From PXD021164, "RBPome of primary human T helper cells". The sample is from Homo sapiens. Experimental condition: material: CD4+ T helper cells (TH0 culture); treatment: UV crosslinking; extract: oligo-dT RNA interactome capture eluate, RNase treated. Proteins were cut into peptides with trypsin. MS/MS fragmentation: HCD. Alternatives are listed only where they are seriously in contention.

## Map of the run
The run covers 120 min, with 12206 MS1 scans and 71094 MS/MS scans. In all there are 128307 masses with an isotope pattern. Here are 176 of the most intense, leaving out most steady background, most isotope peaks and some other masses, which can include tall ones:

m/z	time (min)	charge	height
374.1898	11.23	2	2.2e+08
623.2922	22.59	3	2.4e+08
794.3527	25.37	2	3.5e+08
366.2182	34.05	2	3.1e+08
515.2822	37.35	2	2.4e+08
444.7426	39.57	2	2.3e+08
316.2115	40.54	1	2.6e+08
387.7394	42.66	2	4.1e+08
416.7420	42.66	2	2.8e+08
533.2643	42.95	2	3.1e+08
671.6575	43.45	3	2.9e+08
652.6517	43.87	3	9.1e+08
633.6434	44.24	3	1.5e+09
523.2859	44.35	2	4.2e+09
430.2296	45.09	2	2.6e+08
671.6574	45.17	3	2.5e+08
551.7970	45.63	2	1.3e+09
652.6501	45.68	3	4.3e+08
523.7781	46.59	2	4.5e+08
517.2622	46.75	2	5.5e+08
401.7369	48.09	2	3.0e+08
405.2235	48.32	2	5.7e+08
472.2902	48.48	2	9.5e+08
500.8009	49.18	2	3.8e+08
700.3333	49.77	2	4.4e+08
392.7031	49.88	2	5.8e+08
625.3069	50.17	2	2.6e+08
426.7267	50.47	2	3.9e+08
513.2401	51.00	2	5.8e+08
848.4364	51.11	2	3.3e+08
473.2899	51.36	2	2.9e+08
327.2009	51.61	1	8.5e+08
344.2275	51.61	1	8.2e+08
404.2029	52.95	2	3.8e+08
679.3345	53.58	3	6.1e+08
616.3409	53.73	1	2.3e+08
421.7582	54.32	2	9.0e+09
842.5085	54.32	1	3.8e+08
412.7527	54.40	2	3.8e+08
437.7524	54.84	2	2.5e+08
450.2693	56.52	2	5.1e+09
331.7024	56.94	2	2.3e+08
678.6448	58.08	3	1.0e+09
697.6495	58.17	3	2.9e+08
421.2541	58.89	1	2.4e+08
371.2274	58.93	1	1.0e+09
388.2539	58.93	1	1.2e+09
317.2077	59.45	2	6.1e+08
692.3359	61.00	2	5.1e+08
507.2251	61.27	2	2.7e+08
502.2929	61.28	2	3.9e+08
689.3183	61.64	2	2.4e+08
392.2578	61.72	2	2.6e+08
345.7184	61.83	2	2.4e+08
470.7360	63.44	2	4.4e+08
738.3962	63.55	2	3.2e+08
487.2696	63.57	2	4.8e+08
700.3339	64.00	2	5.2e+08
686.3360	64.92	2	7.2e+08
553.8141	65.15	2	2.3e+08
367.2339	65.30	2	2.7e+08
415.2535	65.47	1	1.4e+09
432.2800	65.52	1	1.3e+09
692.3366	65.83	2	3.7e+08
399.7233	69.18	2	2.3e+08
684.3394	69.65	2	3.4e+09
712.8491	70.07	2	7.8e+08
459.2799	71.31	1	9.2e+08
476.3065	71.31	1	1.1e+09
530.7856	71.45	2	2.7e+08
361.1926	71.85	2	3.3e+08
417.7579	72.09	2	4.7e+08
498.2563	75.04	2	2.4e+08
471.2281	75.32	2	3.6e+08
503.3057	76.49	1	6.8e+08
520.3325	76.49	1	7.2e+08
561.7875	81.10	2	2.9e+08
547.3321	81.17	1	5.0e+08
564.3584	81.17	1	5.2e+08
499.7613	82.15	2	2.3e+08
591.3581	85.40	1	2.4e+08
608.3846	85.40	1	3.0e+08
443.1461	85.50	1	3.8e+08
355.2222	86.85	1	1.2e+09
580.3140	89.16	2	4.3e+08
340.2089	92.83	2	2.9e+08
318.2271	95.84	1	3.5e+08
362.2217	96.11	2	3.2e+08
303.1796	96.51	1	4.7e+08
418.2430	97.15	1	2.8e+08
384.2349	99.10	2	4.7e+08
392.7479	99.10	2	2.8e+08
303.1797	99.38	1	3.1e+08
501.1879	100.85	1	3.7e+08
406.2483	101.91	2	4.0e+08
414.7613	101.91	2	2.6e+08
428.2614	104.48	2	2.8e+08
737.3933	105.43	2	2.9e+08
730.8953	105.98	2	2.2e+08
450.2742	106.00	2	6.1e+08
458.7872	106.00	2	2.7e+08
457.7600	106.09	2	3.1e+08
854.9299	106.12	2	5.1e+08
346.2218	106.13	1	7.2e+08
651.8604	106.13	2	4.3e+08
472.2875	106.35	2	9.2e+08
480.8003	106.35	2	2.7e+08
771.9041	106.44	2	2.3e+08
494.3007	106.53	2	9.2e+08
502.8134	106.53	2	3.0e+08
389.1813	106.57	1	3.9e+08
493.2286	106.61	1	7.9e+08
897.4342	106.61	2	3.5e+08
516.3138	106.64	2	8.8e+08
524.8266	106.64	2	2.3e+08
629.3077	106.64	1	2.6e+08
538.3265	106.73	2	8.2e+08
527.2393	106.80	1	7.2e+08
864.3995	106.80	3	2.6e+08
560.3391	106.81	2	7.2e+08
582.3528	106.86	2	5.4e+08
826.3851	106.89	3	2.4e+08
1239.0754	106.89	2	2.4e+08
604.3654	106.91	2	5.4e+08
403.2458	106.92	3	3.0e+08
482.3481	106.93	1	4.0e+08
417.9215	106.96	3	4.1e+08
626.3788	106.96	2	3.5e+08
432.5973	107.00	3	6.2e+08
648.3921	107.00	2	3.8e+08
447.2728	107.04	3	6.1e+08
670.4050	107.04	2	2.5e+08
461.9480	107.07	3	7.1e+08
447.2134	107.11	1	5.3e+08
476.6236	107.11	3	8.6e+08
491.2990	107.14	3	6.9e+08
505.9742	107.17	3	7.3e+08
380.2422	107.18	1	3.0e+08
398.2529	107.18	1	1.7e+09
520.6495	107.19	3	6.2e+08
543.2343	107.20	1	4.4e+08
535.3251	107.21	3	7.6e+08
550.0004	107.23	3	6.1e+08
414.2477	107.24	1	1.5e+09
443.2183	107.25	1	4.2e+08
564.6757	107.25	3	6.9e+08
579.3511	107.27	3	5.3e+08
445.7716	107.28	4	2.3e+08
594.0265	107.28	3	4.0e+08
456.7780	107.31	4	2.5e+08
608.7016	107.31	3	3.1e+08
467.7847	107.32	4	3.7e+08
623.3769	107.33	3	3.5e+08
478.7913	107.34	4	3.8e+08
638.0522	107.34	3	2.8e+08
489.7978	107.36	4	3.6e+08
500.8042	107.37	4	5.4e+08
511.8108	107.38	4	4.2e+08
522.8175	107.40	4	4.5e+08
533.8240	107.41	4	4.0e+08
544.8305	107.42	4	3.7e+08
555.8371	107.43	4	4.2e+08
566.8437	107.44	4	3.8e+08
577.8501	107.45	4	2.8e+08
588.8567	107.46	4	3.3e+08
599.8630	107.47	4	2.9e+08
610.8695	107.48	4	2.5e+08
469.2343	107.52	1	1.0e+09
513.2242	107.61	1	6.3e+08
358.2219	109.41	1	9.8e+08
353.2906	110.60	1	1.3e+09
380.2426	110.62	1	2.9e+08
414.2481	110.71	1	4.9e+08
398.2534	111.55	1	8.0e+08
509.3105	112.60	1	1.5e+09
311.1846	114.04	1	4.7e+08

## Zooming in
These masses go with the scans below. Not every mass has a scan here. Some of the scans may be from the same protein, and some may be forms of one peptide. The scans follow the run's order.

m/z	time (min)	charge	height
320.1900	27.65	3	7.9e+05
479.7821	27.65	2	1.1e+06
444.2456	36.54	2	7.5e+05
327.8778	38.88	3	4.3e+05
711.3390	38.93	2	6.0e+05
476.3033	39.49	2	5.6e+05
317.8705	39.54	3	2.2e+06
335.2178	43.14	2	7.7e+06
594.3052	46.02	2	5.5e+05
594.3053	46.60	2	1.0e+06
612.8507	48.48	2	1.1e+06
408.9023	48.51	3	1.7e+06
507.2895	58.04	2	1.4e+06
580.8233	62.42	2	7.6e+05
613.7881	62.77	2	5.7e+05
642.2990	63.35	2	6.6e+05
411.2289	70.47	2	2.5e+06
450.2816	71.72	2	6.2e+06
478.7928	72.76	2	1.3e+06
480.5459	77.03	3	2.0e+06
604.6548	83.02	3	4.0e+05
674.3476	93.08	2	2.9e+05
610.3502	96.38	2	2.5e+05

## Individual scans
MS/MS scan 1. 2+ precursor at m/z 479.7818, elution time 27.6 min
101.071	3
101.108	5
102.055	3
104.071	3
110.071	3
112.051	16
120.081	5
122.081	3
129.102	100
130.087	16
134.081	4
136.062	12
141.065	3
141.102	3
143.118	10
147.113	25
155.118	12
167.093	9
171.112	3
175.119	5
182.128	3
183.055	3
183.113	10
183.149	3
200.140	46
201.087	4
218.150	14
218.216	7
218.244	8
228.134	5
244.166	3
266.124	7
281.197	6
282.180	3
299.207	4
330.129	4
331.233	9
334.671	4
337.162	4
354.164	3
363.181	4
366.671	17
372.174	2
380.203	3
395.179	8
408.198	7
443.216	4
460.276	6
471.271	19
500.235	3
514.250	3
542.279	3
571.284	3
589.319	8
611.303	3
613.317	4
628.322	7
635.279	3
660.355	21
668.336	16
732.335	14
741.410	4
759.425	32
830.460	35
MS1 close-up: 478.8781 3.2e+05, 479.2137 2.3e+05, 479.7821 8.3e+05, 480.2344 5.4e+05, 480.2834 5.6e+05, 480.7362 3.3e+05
Assignments:
147.113,y1
218.150,y2
331.233,y3
460.276,y4
589.319,y5
660.355,y6
759.425,y7
830.460,y8
200.140,b2
299.207,b3
628.322,b6
741.410,b7
129.102,y1-H2O
130.087,y1-NH3
182.128,b2-H2O
183.113,b2-NH3
281.197,b3-H2O
282.180,b3-NH3
611.303,b6-NH3
101.108,a1
471.271,parent-NH3 2+
143.118,internal AV-CO
171.112,internal AV
201.087,internal AE
330.129,internal AEE
354.164,internal EEL-H2O
372.174,internal EEL
443.216,internal AEEL
102.055,immonium E
Sequence: KAVAEELAK
Match probability: 0.99
Protein: FAST kinase domain-containing protein 4 (TBRG4, Q969Z0)

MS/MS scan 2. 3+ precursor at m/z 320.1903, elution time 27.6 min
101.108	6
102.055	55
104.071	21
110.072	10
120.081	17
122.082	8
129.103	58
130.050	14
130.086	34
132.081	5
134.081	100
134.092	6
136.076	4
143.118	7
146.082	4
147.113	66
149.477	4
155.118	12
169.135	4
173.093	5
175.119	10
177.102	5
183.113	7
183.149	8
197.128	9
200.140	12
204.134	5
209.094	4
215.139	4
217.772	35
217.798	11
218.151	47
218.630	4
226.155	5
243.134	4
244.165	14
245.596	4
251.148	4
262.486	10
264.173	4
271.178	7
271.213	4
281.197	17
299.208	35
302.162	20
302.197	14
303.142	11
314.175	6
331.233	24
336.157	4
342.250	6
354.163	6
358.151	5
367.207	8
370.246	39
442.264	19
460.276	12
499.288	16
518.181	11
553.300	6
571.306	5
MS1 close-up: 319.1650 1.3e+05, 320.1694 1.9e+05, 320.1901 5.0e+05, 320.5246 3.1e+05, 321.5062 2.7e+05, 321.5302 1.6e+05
The same neutral mass as scan 1, at another charge and at about the same time. The peaks in common include that scan's b2, b3, y1, y2, y3 and y4.
Assignments:
147.113,y1
218.151,y2
331.233,y3
460.276,y4
200.140,b2
299.208,b3
370.246,b4
499.288,b5
129.103,y1-H2O
130.086,y1-NH3
442.264,y4-H2O
571.306,y5-H2O
183.113,b2-NH3
281.197,b3-H2O
101.108,a1
271.213,a3
342.250,a4
102.055,immonium E
Sequence: KAVAEELAK
Match probability: 0.99
Protein: FAST kinase domain-containing protein 4 (TBRG4, Q969Z0)

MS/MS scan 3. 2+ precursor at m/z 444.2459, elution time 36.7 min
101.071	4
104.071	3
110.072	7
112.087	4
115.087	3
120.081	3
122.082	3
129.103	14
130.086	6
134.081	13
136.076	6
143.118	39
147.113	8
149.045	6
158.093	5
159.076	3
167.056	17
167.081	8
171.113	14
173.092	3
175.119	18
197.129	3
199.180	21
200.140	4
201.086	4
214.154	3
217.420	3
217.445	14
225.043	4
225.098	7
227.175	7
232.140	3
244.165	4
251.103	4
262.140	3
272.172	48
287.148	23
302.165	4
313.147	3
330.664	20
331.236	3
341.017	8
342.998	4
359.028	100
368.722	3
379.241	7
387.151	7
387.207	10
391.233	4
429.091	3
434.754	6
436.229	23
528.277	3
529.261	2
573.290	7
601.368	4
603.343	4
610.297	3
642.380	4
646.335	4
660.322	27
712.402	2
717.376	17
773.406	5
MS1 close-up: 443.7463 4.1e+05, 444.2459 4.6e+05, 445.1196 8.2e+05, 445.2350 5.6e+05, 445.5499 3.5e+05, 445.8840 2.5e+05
Assignments:
175.119,y1
436.229,y4
573.290,y5
287.148,y5 2+
660.322,y6
330.664,y6 2+
773.406,y7
387.207,y7 2+
227.175,b2
158.093,y1-NH3
199.180,a2
110.072,immonium H
112.087,immonium R-NH3
120.081,immonium F
Sequence: ILSHGGFR with an M+1 precursor
Match probability: 0.25
Alternative assignments: AVAEE[Carbamidomethyl]LAK, 0.20; AVAE[Carbamidomethyl]ELAK, 0.20
Protein: Interleukin enhancer-binding factor 2 (ILF2, Q12905), if the peptide is right

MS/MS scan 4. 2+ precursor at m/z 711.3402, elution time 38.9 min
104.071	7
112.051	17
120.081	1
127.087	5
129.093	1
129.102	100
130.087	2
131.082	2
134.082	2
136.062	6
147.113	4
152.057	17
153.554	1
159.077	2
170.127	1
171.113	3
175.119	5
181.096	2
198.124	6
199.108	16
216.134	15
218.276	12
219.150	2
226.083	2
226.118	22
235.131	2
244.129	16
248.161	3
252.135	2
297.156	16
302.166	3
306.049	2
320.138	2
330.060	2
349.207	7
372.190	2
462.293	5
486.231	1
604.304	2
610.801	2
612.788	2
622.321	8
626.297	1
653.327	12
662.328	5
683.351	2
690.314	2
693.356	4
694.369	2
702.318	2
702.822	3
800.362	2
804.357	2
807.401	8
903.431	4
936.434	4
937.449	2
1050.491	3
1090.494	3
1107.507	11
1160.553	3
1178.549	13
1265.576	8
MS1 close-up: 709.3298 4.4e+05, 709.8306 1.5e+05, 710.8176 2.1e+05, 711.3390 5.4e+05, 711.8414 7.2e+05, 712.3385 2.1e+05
Assignments:
147.113,y1
248.161,y2
349.207,y3
462.293,y4
622.321,y5
693.356,y6
807.401,y7
936.434,y8
1050.491,y9
1107.507,y10
1178.549,y11
1265.576,y12
244.129,b2
372.190,b4
486.231,b5
800.362,b8
130.087,y1-NH3
604.304,y5-H2O
1090.494,y10-NH3
1160.553,y11-H2O
226.118,b2-H2O
297.156,b3-H2O
129.102,a1
216.134,a2
702.822,parent-NH3 2+
131.082,internal SA-CO
159.077,internal SA
Sequence: [Carbamidomethyl]-VSAGNENAC[Carbamidomethyl]LTTK
Match probability: 0.85
Protein: Terminal uridylyltransferase 7 (TUT7, Q5VYS8)

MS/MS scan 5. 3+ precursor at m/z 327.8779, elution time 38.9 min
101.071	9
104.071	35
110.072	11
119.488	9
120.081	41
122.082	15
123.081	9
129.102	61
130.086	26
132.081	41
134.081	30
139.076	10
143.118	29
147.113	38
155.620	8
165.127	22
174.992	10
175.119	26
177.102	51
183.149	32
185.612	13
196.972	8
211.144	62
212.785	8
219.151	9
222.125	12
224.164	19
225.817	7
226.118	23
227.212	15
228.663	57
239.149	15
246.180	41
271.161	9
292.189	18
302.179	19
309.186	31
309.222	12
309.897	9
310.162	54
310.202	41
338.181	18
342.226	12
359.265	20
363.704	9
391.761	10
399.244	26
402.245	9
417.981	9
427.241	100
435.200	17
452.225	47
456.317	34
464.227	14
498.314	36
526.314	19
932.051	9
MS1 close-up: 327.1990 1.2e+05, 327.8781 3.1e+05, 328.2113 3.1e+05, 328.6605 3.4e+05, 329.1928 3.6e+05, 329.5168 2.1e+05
Assignments:
147.113,y1
246.180,y2
359.265,y3
456.317,y4
228.663,y4 2+
185.612,b3 2+
427.241,b4
526.314,b5
130.086,y1-NH3
177.102,b3-NH3 2+
129.102,a1
342.226,a3
399.244,a4
498.314,a5
Sequence: [Carbamidomethyl]-VRGGVPLVK
Match probability: 0.60
Protein: Eukaryotic translation initiation factor 3 subunit C-like protein (EIF3CL, B5ME19) (or a close relative), if the peptide is right

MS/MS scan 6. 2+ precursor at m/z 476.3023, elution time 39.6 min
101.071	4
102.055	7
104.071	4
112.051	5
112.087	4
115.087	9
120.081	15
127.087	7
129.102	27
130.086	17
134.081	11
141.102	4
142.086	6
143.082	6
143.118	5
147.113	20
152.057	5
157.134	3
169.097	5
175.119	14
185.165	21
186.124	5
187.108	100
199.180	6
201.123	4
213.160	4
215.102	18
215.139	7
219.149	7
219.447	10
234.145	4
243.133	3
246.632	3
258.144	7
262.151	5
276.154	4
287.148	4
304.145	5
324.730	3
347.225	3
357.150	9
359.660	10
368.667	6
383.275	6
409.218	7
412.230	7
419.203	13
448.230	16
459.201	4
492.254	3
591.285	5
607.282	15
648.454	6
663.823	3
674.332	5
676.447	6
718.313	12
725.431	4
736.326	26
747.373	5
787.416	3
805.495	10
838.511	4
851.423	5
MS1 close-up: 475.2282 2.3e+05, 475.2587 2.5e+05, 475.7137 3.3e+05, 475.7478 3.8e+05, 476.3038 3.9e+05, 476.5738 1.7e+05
Assignments:
147.113,y1
276.154,y2
725.431,y6
838.511,y7
383.275,b3
676.447,b6
805.495,b7
129.102,y1-H2O
130.086,y1-NH3
258.144,y2-H2O
199.180,a2
648.454,a6
102.055,immonium E
112.087,immonium R-NH3
Sequence: ILRPPVEK
Match probability: 0.90
Protein: Terminal uridylyltransferase 7 (TUT7, Q5VYS8)

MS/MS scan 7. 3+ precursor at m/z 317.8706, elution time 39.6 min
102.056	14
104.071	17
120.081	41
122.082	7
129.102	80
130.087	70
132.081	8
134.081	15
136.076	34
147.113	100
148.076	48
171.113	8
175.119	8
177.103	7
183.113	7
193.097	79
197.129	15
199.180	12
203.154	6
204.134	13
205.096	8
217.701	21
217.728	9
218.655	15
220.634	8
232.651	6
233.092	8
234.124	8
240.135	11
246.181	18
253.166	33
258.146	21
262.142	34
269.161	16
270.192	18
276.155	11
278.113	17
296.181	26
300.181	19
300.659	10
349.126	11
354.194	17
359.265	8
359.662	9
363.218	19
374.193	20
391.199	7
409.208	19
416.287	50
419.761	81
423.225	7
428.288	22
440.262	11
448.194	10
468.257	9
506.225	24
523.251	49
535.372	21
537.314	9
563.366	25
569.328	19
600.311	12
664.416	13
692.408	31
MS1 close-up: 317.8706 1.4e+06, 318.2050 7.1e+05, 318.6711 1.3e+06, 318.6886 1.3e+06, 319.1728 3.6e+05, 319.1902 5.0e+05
Assignments:
147.113,y1
276.155,y2
569.328,y5
363.218,y6 2+
419.761,y7 2+
129.102,y1-H2O
130.087,y1-NH3
258.146,y2-H2O
199.180,a2
423.225,internal PPVE
102.056,immonium E
Sequence: ILRPPVEK
Match probability: 0.99
Protein: Terminal uridylyltransferase 7 (TUT7, Q5VYS8)

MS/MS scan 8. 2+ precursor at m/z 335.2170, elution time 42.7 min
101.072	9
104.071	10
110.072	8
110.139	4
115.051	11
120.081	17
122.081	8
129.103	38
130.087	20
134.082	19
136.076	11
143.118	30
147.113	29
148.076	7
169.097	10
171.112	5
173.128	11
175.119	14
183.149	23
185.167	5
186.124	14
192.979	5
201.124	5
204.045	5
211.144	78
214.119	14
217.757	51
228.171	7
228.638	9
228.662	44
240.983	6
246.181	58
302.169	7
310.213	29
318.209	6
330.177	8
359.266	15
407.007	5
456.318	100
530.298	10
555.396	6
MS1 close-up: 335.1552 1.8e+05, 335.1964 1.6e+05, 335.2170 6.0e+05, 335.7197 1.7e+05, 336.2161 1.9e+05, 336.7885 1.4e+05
Assignments:
147.113,y1
246.181,y2
359.266,y3
456.318,y4
228.662,y4 2+
115.051,b2
214.119,b3
129.103,y1-H2O
130.087,y1-NH3
228.171,y2-H2O
186.124,a3
183.149,internal PL-CO
211.144,internal PL
310.213,internal VPL
Sequence: GGVPLVK
Match probability: 0.98
Protein: Eukaryotic translation initiation factor 3 subunit C-like protein (EIF3CL, B5ME19) (or a close relative)

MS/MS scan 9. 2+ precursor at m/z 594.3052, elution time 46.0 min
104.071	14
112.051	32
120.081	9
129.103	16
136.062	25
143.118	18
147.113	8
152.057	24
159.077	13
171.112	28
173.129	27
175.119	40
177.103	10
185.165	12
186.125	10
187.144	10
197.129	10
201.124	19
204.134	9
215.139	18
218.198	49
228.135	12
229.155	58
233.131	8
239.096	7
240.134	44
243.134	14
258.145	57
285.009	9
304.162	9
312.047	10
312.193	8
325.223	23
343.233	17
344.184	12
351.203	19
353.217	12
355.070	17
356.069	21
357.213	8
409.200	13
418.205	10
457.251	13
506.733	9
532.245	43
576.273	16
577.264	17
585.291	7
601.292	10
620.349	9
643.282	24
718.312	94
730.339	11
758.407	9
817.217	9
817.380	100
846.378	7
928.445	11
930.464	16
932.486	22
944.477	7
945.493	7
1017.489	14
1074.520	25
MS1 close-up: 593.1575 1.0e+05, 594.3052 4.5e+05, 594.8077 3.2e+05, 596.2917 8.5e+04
Assignments:
175.119,y1
304.162,y2
418.205,y3
532.245,y4
718.312,y5
817.380,y6
930.464,y7
1017.489,y8
1074.520,y9
171.112,b2
258.145,b3
240.134,b3-H2O
353.217,b4-H2O
143.118,a2
173.129,internal SL-CO
201.124,internal SL
357.213,internal GSLV
Sequence: LGSLVE[Carbamidomethyl]NNER
Match probability: 0.90
Protein: Eukaryotic translation initiation factor 3 subunit C-like protein (EIF3CL, B5ME19) (or a close relative)

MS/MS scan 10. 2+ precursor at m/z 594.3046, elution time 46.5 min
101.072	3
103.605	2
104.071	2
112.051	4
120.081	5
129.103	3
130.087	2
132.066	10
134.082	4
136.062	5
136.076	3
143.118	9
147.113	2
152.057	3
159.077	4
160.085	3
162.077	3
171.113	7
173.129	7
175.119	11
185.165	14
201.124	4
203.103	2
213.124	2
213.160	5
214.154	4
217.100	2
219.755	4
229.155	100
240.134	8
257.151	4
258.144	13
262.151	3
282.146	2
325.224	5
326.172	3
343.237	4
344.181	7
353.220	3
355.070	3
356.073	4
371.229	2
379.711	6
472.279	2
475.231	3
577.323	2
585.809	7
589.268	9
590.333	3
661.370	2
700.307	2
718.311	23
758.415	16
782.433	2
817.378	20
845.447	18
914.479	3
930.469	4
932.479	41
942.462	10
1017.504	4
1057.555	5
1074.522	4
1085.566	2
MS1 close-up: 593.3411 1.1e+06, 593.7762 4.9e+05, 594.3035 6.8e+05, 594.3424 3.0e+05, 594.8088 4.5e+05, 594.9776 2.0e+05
The same precursor as scan 9. A modification may sit on another residue here, which would move the fragments between the two sites. Recurring here: that scan's b2, b3, y1, y5, y6, y7, y8 and y9.
Assignments:
175.119,y1
475.231,y3
589.268,y4
718.311,y5
817.378,y6
930.469,y7
1017.504,y8
1074.522,y9
171.113,b2
258.144,b3
371.229,b4
700.307,y5-H2O
240.134,b3-H2O
353.220,b4-H2O
143.118,a2
343.237,a4
Sequence: LGSLVENNE[Carbamidomethyl]R
Match probability: 0.70
Protein: Eukaryotic translation initiation factor 3 subunit C-like protein (EIF3CL, B5ME19) (or a close relative), if the peptide is right

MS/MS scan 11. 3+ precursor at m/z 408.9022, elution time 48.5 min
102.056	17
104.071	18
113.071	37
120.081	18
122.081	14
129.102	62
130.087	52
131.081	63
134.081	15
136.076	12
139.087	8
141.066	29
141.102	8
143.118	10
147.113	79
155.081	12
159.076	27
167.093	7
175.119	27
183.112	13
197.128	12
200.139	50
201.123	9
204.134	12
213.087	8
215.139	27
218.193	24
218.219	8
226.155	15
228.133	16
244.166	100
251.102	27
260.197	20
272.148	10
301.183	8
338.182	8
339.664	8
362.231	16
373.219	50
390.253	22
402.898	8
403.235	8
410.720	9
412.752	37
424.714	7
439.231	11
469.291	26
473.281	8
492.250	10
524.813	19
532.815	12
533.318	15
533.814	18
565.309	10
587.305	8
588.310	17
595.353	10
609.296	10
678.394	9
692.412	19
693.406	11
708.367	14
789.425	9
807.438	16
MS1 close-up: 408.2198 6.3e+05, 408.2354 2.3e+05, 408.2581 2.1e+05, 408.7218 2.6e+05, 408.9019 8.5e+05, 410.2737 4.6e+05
Assignments:
147.113,y1
260.197,y2
362.231,y6 2+
412.752,y7 2+
469.291,y8 2+
533.814,y9 2+
159.076,b2
129.102,y1-H2O
130.087,y1-NH3
524.813,y9-H2O 2+
141.066,b2-H2O
339.664,b6-H2O 2+
424.714,b8-H2O 2+
131.081,a2
402.898,parent-H2O 3+
102.056,immonium E
403.235,parent-H2O 3+ 13C
Sequence: GTEITH[Carbamidomethyl]AVVIK
Match probability: 0.70
Protein: Eukaryotic translation initiation factor 3 subunit C-like protein (EIF3CL, B5ME19) (or a close relative), if the peptide is right

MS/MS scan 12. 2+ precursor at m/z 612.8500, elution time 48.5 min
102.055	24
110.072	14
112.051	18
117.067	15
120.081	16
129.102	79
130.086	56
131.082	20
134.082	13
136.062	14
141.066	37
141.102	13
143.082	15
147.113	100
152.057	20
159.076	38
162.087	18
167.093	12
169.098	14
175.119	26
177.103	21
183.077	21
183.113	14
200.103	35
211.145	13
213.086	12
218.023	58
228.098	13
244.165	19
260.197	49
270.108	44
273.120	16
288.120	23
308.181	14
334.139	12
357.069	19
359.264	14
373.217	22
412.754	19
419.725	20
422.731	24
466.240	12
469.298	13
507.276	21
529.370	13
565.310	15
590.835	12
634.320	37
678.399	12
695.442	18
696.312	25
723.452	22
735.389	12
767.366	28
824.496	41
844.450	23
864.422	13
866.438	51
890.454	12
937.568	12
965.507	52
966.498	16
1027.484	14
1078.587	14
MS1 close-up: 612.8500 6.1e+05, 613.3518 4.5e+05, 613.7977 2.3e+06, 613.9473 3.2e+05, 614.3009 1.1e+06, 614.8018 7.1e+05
Assignments:
147.113,y1
260.197,y2
359.264,y3
529.370,y5
723.452,y6
824.496,y7
412.754,y7 2+
469.298,y8 2+
159.076,b2
288.120,b3
767.366,b7
866.438,b8
965.507,b9
1078.587,b10
129.102,y1-H2O
130.086,y1-NH3
141.066,b2-H2O
270.108,b3-H2O
131.082,a2
466.240,internal TH[Carbamidomethyl]AV
102.055,immonium E
110.072,immonium H
Sequence: GTEITH[Carbamidomethyl]AVVIK
Match probability: 0.90
Protein: Eukaryotic translation initiation factor 3 subunit C-like protein (EIF3CL, B5ME19) (or a close relative)

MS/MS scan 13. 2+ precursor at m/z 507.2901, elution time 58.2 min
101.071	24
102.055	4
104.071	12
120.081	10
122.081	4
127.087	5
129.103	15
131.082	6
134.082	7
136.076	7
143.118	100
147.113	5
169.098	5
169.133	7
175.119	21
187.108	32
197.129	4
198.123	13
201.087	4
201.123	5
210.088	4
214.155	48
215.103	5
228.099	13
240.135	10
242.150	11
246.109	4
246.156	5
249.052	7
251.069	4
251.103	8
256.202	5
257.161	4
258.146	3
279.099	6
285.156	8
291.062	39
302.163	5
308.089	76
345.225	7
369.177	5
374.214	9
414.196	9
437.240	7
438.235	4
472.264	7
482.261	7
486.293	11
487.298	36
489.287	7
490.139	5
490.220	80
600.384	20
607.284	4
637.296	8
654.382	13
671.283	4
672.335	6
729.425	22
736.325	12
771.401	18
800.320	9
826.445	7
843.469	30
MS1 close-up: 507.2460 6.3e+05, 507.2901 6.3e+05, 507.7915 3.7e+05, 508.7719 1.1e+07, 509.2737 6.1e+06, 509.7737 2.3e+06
Assignments:
175.119,y1
246.156,y2
374.214,y3
487.298,y4
600.384,y5
729.425,y6
843.469,y7
285.156,b2
414.196,b3
826.445,y7-NH3
143.118,a1
257.161,a2
101.071,immonium Q
102.055,immonium E
Sequence: [Carbamidomethyl]-LNEILQAR
Match probability: 0.90
Protein: Eukaryotic translation initiation factor 3 subunit C-like protein (EIF3CL, B5ME19) (or a close relative)

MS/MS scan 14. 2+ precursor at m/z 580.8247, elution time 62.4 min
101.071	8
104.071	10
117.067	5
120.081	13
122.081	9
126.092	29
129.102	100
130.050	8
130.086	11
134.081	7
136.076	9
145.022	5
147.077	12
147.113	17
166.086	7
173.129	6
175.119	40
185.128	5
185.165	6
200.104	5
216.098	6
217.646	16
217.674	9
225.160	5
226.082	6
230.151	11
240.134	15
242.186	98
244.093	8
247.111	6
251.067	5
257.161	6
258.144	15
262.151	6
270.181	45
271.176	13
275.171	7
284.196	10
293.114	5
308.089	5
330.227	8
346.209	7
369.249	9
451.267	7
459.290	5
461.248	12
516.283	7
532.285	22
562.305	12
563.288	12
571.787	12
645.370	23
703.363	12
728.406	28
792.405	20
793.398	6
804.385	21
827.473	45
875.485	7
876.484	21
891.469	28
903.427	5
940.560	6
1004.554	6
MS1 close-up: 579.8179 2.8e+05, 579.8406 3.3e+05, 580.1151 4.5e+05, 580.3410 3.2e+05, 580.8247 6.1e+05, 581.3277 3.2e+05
Assignments:
175.119,y1
262.151,y2
461.248,y4
532.285,y5
645.370,y6
792.405,y7
891.469,y8
1004.554,y9
270.181,b2
369.249,b3
516.283,b4
728.406,y7-CH4SO
827.473,y8-CH4SO
940.560,y9-CH4SO
129.102,a1
242.186,a2
185.128,internal LA
200.104,internal AQ
216.098,internal QS
247.111,internal VM[Oxidation]
101.071,immonium Q
Sequence: [Carbamidomethyl]-VLVM[Oxidation]LAAQSR
Match probability: 0.85
Protein: FAST kinase domain-containing protein 4 (TBRG4, Q969Z0)

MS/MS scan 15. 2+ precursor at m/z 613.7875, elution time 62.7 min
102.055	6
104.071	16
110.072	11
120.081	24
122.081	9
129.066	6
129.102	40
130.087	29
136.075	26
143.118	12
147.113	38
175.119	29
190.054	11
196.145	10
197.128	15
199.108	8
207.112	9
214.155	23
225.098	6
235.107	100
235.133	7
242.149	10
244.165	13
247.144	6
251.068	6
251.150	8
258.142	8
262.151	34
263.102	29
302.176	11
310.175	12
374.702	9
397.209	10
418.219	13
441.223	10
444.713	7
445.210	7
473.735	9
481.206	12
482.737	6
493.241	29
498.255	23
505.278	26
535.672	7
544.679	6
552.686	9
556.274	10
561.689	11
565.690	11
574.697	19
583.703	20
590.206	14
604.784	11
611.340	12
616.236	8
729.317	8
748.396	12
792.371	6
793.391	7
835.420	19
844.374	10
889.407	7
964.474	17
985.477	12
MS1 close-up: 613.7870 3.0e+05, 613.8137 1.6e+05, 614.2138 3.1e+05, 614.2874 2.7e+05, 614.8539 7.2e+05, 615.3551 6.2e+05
Assignments:
147.113,y1
310.175,y2
397.209,y3
498.255,y4
611.340,y5
748.396,y6
374.702,y6 2+
835.420,y7
418.219,y7 2+
964.474,y8
482.737,y8 2+
556.274,y9 2+
263.102,b2
616.236,b5
729.317,b6
129.102,y1-H2O
130.087,y1-NH3
473.735,y8-H2O 2+
235.107,a2
604.784,parent-H2O 2+
225.098,internal SH
251.150,internal HI
102.055,immonium E
110.072,immonium H
120.081,immonium F
136.075,immonium Y
Sequence: DFESHITSYK
Match probability: 0.99
Protein: Eukaryotic translation initiation factor 3 subunit C-like protein (EIF3CL, B5ME19) (or a close relative)

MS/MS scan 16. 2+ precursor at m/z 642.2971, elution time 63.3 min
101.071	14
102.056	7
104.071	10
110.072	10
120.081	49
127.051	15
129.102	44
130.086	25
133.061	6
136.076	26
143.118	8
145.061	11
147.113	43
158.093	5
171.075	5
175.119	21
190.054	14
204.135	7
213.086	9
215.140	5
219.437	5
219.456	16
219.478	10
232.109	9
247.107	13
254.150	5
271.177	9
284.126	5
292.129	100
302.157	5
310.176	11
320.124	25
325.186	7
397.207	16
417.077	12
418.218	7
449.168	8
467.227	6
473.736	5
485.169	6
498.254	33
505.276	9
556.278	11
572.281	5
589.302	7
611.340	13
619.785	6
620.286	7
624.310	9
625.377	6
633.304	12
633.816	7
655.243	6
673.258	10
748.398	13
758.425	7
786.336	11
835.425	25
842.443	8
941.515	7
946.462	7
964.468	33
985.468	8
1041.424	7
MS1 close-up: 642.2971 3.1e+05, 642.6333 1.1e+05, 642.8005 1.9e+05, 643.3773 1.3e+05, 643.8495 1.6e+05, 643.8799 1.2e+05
Relative to scan 15, this peptide measures about 57.02 Da heavier. The peaks in common include that scan's y3, y4, y5, y6, y7, y7 2+, y8 and y9 2+. Moved by the same mass: that scan's b2 to 320.124, b5 to 673.258, b6 to 786.336.
Assignments:
147.113,y1
310.176,y2
397.207,y3
498.254,y4
611.340,y5
748.398,y6
835.425,y7
418.218,y7 2+
964.468,y8
556.278,y9 2+
320.124,b2
449.168,b3
673.258,b5
786.336,b6
129.102,y1-H2O
130.086,y1-NH3
946.462,y8-H2O
473.736,y8-H2O 2+
655.243,b5-H2O
145.061,a1
292.129,a2
215.140,internal IT
467.227,internal ESHI
102.056,immonium E
110.072,immonium H
120.081,immonium F
136.076,immonium Y
Sequence: [Carbamidomethyl]-DFESHITSYK
Match probability: 0.70
Alternative assignments: D[Carbamidomethyl]FESHITSYK, 0.20
Same sequence; the site is what is uncertain.
Protein: Eukaryotic translation initiation factor 3 subunit C-like protein (EIF3CL, B5ME19) (or a close relative)

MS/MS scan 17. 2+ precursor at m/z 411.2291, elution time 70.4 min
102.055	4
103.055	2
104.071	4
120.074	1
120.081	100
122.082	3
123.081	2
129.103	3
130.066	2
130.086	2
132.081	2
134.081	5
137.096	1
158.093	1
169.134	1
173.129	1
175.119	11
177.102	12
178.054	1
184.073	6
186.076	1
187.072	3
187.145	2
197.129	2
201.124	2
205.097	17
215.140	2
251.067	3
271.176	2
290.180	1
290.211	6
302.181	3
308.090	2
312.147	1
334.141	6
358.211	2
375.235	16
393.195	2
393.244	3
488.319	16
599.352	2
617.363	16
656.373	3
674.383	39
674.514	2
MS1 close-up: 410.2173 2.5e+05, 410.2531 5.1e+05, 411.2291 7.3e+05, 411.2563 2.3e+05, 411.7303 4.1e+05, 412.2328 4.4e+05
Assignments:
175.119,y1
375.235,y3
488.319,y4
617.363,y5
674.383,y6
205.097,b2
334.141,b3
158.093,y1-NH3
271.176,y2-NH3
358.211,y3-NH3
599.352,y5-H2O
656.373,y6-H2O
177.102,a2
173.129,internal IS-CO
187.072,internal GE
201.124,internal IS
102.055,immonium E
120.081,immonium F
Sequence: FGEISLR
Match probability: 0.99
Protein: Putative RNA-binding protein 15B (RBM15B, Q8NDT2)

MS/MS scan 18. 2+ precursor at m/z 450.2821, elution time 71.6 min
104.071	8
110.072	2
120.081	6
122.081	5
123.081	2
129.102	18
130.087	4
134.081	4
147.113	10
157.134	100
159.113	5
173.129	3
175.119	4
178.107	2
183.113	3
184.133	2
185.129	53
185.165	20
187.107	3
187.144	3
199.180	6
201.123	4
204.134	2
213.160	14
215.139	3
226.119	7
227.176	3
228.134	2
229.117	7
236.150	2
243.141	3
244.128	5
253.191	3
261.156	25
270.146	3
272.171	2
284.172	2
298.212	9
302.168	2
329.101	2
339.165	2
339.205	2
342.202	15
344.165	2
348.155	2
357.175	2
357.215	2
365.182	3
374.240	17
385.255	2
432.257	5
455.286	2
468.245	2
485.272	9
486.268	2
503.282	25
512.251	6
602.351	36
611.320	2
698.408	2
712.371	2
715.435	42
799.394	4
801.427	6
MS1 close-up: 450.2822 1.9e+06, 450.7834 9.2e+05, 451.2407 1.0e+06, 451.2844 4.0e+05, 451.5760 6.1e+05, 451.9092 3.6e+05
Assignments:
147.113,y1
261.156,y2
374.240,y3
503.282,y4
602.351,y5
715.435,y6
185.129,b2
298.212,b3
129.102,y1-H2O
130.087,y1-NH3
244.128,y2-NH3
357.215,y3-NH3
485.272,y4-H2O
243.141,y4-H2O 2+
698.408,y6-NH3
157.134,a2
185.165,internal LV-CO
199.180,internal LL-CO
201.123,internal VE-CO
213.160,internal LV
227.176,internal LL
228.134,internal LN
229.117,internal VE
339.165,internal ELN-H2O
342.202,internal LVE
357.175,internal ELN
455.286,internal LLVE
Sequence: ALLVELNK
Match probability: 0.99
Protein: Terminal uridylyltransferase 7 (TUT7, Q5VYS8)

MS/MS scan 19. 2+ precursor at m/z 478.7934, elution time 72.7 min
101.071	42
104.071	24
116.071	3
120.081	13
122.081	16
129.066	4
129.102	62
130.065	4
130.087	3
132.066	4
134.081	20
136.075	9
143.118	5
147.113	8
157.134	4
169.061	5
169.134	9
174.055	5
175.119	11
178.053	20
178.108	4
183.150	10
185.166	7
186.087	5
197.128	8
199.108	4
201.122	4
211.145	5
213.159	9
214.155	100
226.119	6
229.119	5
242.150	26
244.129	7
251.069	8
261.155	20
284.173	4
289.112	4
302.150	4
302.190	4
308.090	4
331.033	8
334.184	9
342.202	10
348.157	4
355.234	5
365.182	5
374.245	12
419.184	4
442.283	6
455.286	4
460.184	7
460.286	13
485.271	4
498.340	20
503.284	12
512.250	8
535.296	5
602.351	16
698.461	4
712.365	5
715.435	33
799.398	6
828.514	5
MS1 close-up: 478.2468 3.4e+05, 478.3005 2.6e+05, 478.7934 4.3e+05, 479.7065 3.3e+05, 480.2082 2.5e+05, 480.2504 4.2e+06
Against scan 18, this peptide measures about 57.02 Da heavier. The peaks in common include scan 18's y1, y2, y3, y4, y5 and y6. Shifted by that mass: scan 18's b2 to 242.150, b3 to 355.234.
Assignments:
147.113,y1
261.155,y2
374.245,y3
503.284,y4
602.351,y5
715.435,y6
828.514,y7
129.066,b1
242.150,b2
355.234,b3
129.102,y1-H2O
130.087,y1-NH3
244.129,y2-NH3
485.271,y4-H2O
101.071,a1
214.155,a2
185.166,internal LV-CO
201.122,internal VE-CO
213.159,internal LV
229.119,internal VE
342.202,internal LVE
455.286,internal LLVE
Sequence: [Carbamidomethyl]-ALLVELNK
Match probability: 0.85
Protein: Terminal uridylyltransferase 7 (TUT7, Q5VYS8)

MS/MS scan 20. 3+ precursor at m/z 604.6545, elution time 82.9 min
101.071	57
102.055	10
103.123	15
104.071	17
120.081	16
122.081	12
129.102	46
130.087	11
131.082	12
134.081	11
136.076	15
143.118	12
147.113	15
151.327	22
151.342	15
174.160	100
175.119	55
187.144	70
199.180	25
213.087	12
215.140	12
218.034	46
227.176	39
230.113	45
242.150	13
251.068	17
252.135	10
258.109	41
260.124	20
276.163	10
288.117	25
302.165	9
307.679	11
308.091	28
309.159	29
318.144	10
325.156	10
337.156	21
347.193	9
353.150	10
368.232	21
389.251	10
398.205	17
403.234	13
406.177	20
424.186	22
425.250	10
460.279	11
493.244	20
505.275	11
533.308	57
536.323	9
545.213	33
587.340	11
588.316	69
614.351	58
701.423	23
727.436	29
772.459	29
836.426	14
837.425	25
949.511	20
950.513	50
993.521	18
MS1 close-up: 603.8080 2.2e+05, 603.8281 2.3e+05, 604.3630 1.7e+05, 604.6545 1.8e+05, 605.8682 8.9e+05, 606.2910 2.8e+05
Assignments:
147.113,y1
347.193,y3
460.279,y4
701.423,y6
772.459,y7
288.117,b2
129.102,y1-H2O
130.087,y1-NH3
131.082,a1
260.124,a2
101.071,immonium Q
102.055,immonium E
Sequence: [Carbamidomethyl]-TEPTAQQNLALQLAEK
Match probability: 0.30
Alternative assignments: TE[Carbamidomethyl]PTAQQNLALQLAEK, 0.10
Same sequence; the site is what is uncertain.
Protein: Eukaryotic translation initiation factor 3 subunit C-like protein (EIF3CL, B5ME19) (or a close relative), if the peptide is right

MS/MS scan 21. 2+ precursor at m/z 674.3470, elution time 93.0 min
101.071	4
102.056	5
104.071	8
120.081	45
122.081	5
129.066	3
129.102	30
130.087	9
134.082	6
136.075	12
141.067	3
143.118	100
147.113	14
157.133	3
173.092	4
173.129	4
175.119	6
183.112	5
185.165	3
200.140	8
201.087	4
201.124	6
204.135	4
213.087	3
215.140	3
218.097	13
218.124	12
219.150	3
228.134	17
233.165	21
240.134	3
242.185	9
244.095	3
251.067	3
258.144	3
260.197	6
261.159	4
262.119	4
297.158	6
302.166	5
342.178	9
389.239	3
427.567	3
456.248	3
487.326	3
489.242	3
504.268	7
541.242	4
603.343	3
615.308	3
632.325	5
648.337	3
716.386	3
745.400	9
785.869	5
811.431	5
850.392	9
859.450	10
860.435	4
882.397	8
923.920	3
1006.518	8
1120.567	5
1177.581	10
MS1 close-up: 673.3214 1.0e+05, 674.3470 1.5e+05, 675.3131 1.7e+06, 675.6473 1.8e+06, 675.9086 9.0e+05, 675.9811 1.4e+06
Assignments:
147.113,y1
389.239,y3
504.268,y4
632.325,y5
745.400,y6
859.450,y7
1006.518,y8
1120.567,y9
1177.581,y10
228.134,b2
342.178,b3
489.242,b4
129.102,y1-H2O
130.087,y1-NH3
258.144,y2-H2O
143.118,a1
200.140,a2
244.095,internal QD
262.119,internal NF
101.071,immonium Q
102.056,immonium E
120.081,immonium F
Sequence: [Carbamidomethyl]-LGNFNLQDIEK
Match probability: 0.85
Protein: Terminal uridylyltransferase 7 (TUT7, Q5VYS8)

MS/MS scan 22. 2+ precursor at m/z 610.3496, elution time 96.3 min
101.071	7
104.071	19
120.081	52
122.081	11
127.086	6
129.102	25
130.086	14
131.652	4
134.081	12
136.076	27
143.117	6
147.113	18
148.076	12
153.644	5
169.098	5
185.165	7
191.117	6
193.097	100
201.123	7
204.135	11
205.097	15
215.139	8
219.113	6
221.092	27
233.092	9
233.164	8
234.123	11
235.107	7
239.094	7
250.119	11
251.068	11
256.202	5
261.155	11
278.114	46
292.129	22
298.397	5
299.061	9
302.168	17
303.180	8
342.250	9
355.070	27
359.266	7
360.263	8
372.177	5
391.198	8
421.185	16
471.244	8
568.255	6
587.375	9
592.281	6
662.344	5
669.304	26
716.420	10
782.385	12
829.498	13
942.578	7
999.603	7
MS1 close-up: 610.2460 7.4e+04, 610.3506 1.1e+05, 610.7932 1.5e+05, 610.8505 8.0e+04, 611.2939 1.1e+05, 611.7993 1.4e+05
Assignments:
147.113,y1
359.266,y3
587.375,y5
716.420,y6
829.498,y7
942.578,y8
999.603,y9
221.092,b1
278.114,b2
391.198,b3
129.102,y1-H2O
130.086,y1-NH3
193.097,a1
250.119,a2
372.177,internal IEE
471.244,internal IEEV
136.076,immonium Y
Sequence: [Carbamidomethyl]-YGIIEEVVIK
Match probability: 0.85
Protein: Putative RNA-binding protein 15B (RBM15B, Q8NDT2)

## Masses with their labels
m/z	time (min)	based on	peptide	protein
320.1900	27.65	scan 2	KAVAEELAK	TBRG4
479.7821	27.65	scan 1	KAVAEELAK	TBRG4
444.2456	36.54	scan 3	ILSHGGFR with an M+1 precursor (only a guess)	ILF2, if the peptide is right
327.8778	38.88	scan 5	[Carbamidomethyl]-VRGGVPLVK (uncertain)	EIF3CL (or a close relative), if the peptide is right
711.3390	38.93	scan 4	[Carbamidomethyl]-VSAGNENAC[Carbamidomethyl]LTTK	TUT7
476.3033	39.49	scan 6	ILRPPVEK	TUT7
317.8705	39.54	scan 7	ILRPPVEK	TUT7
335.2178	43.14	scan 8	GGVPLVK	EIF3CL (or a close relative)
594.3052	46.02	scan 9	LGSLVE[Carbamidomethyl]NNER	EIF3CL (or a close relative)
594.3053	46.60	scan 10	LGSLVENNE[Carbamidomethyl]R (uncertain)	EIF3CL (or a close relative), if the peptide is right
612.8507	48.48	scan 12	GTEITH[Carbamidomethyl]AVVIK	EIF3CL (or a close relative)
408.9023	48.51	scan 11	GTEITH[Carbamidomethyl]AVVIK (uncertain)	EIF3CL (or a close relative), if the peptide is right
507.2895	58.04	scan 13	[Carbamidomethyl]-LNEILQAR	EIF3CL (or a close relative)
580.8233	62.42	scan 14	[Carbamidomethyl]-VLVM[Oxidation]LAAQSR	TBRG4
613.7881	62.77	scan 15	DFESHITSYK	EIF3CL (or a close relative)
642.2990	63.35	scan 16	[Carbamidomethyl]-DFESHITSYK (site uncertain)	EIF3CL (or a close relative)
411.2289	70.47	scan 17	FGEISLR	RBM15B
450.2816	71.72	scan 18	ALLVELNK	TUT7
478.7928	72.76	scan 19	[Carbamidomethyl]-ALLVELNK	TUT7
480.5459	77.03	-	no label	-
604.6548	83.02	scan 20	[Carbamidomethyl]-TEPTAQQNLALQLAEK (only a guess)	EIF3CL (or a close relative), if the peptide is right
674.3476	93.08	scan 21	[Carbamidomethyl]-LGNFNLQDIEK	TUT7
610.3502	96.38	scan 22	[Carbamidomethyl]-YGIIEEVVIK	RBM15B

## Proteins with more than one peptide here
- Scans 1, 2 and 14: 2 peptides of FAST kinase domain-containing protein 4 (TBRG4, Q969Z0). These scans cover residues 261-270 and 623-631 of its 631 residues.
- Scans 4, 6, 7, 18, 19 and 21: 4 peptides of Terminal uridylyltransferase 7 (TUT7, Q5VYS8). These scans cover residues 409-421, 494-504, 918-925 and 1432-1439 of its 1495 residues.
- Scans 8, 9, 12, 13, 15 and 16: 5 peptides of Eukaryotic translation initiation factor 3 subunit C-like protein (EIF3CL, B5ME19). These scans cover residues 151-160, 307-313, 322-332, 334-341 and 864-873 of its 914 residues. Each could also come from a close relative. Scans 5, 10, 11 and 20 may belong here too.
- Scans 17 and 22: 2 peptides of Putative RNA-binding protein 15B (RBM15B, Q8NDT2). These scans cover residues 166-172 and 360-369 of its 890 residues.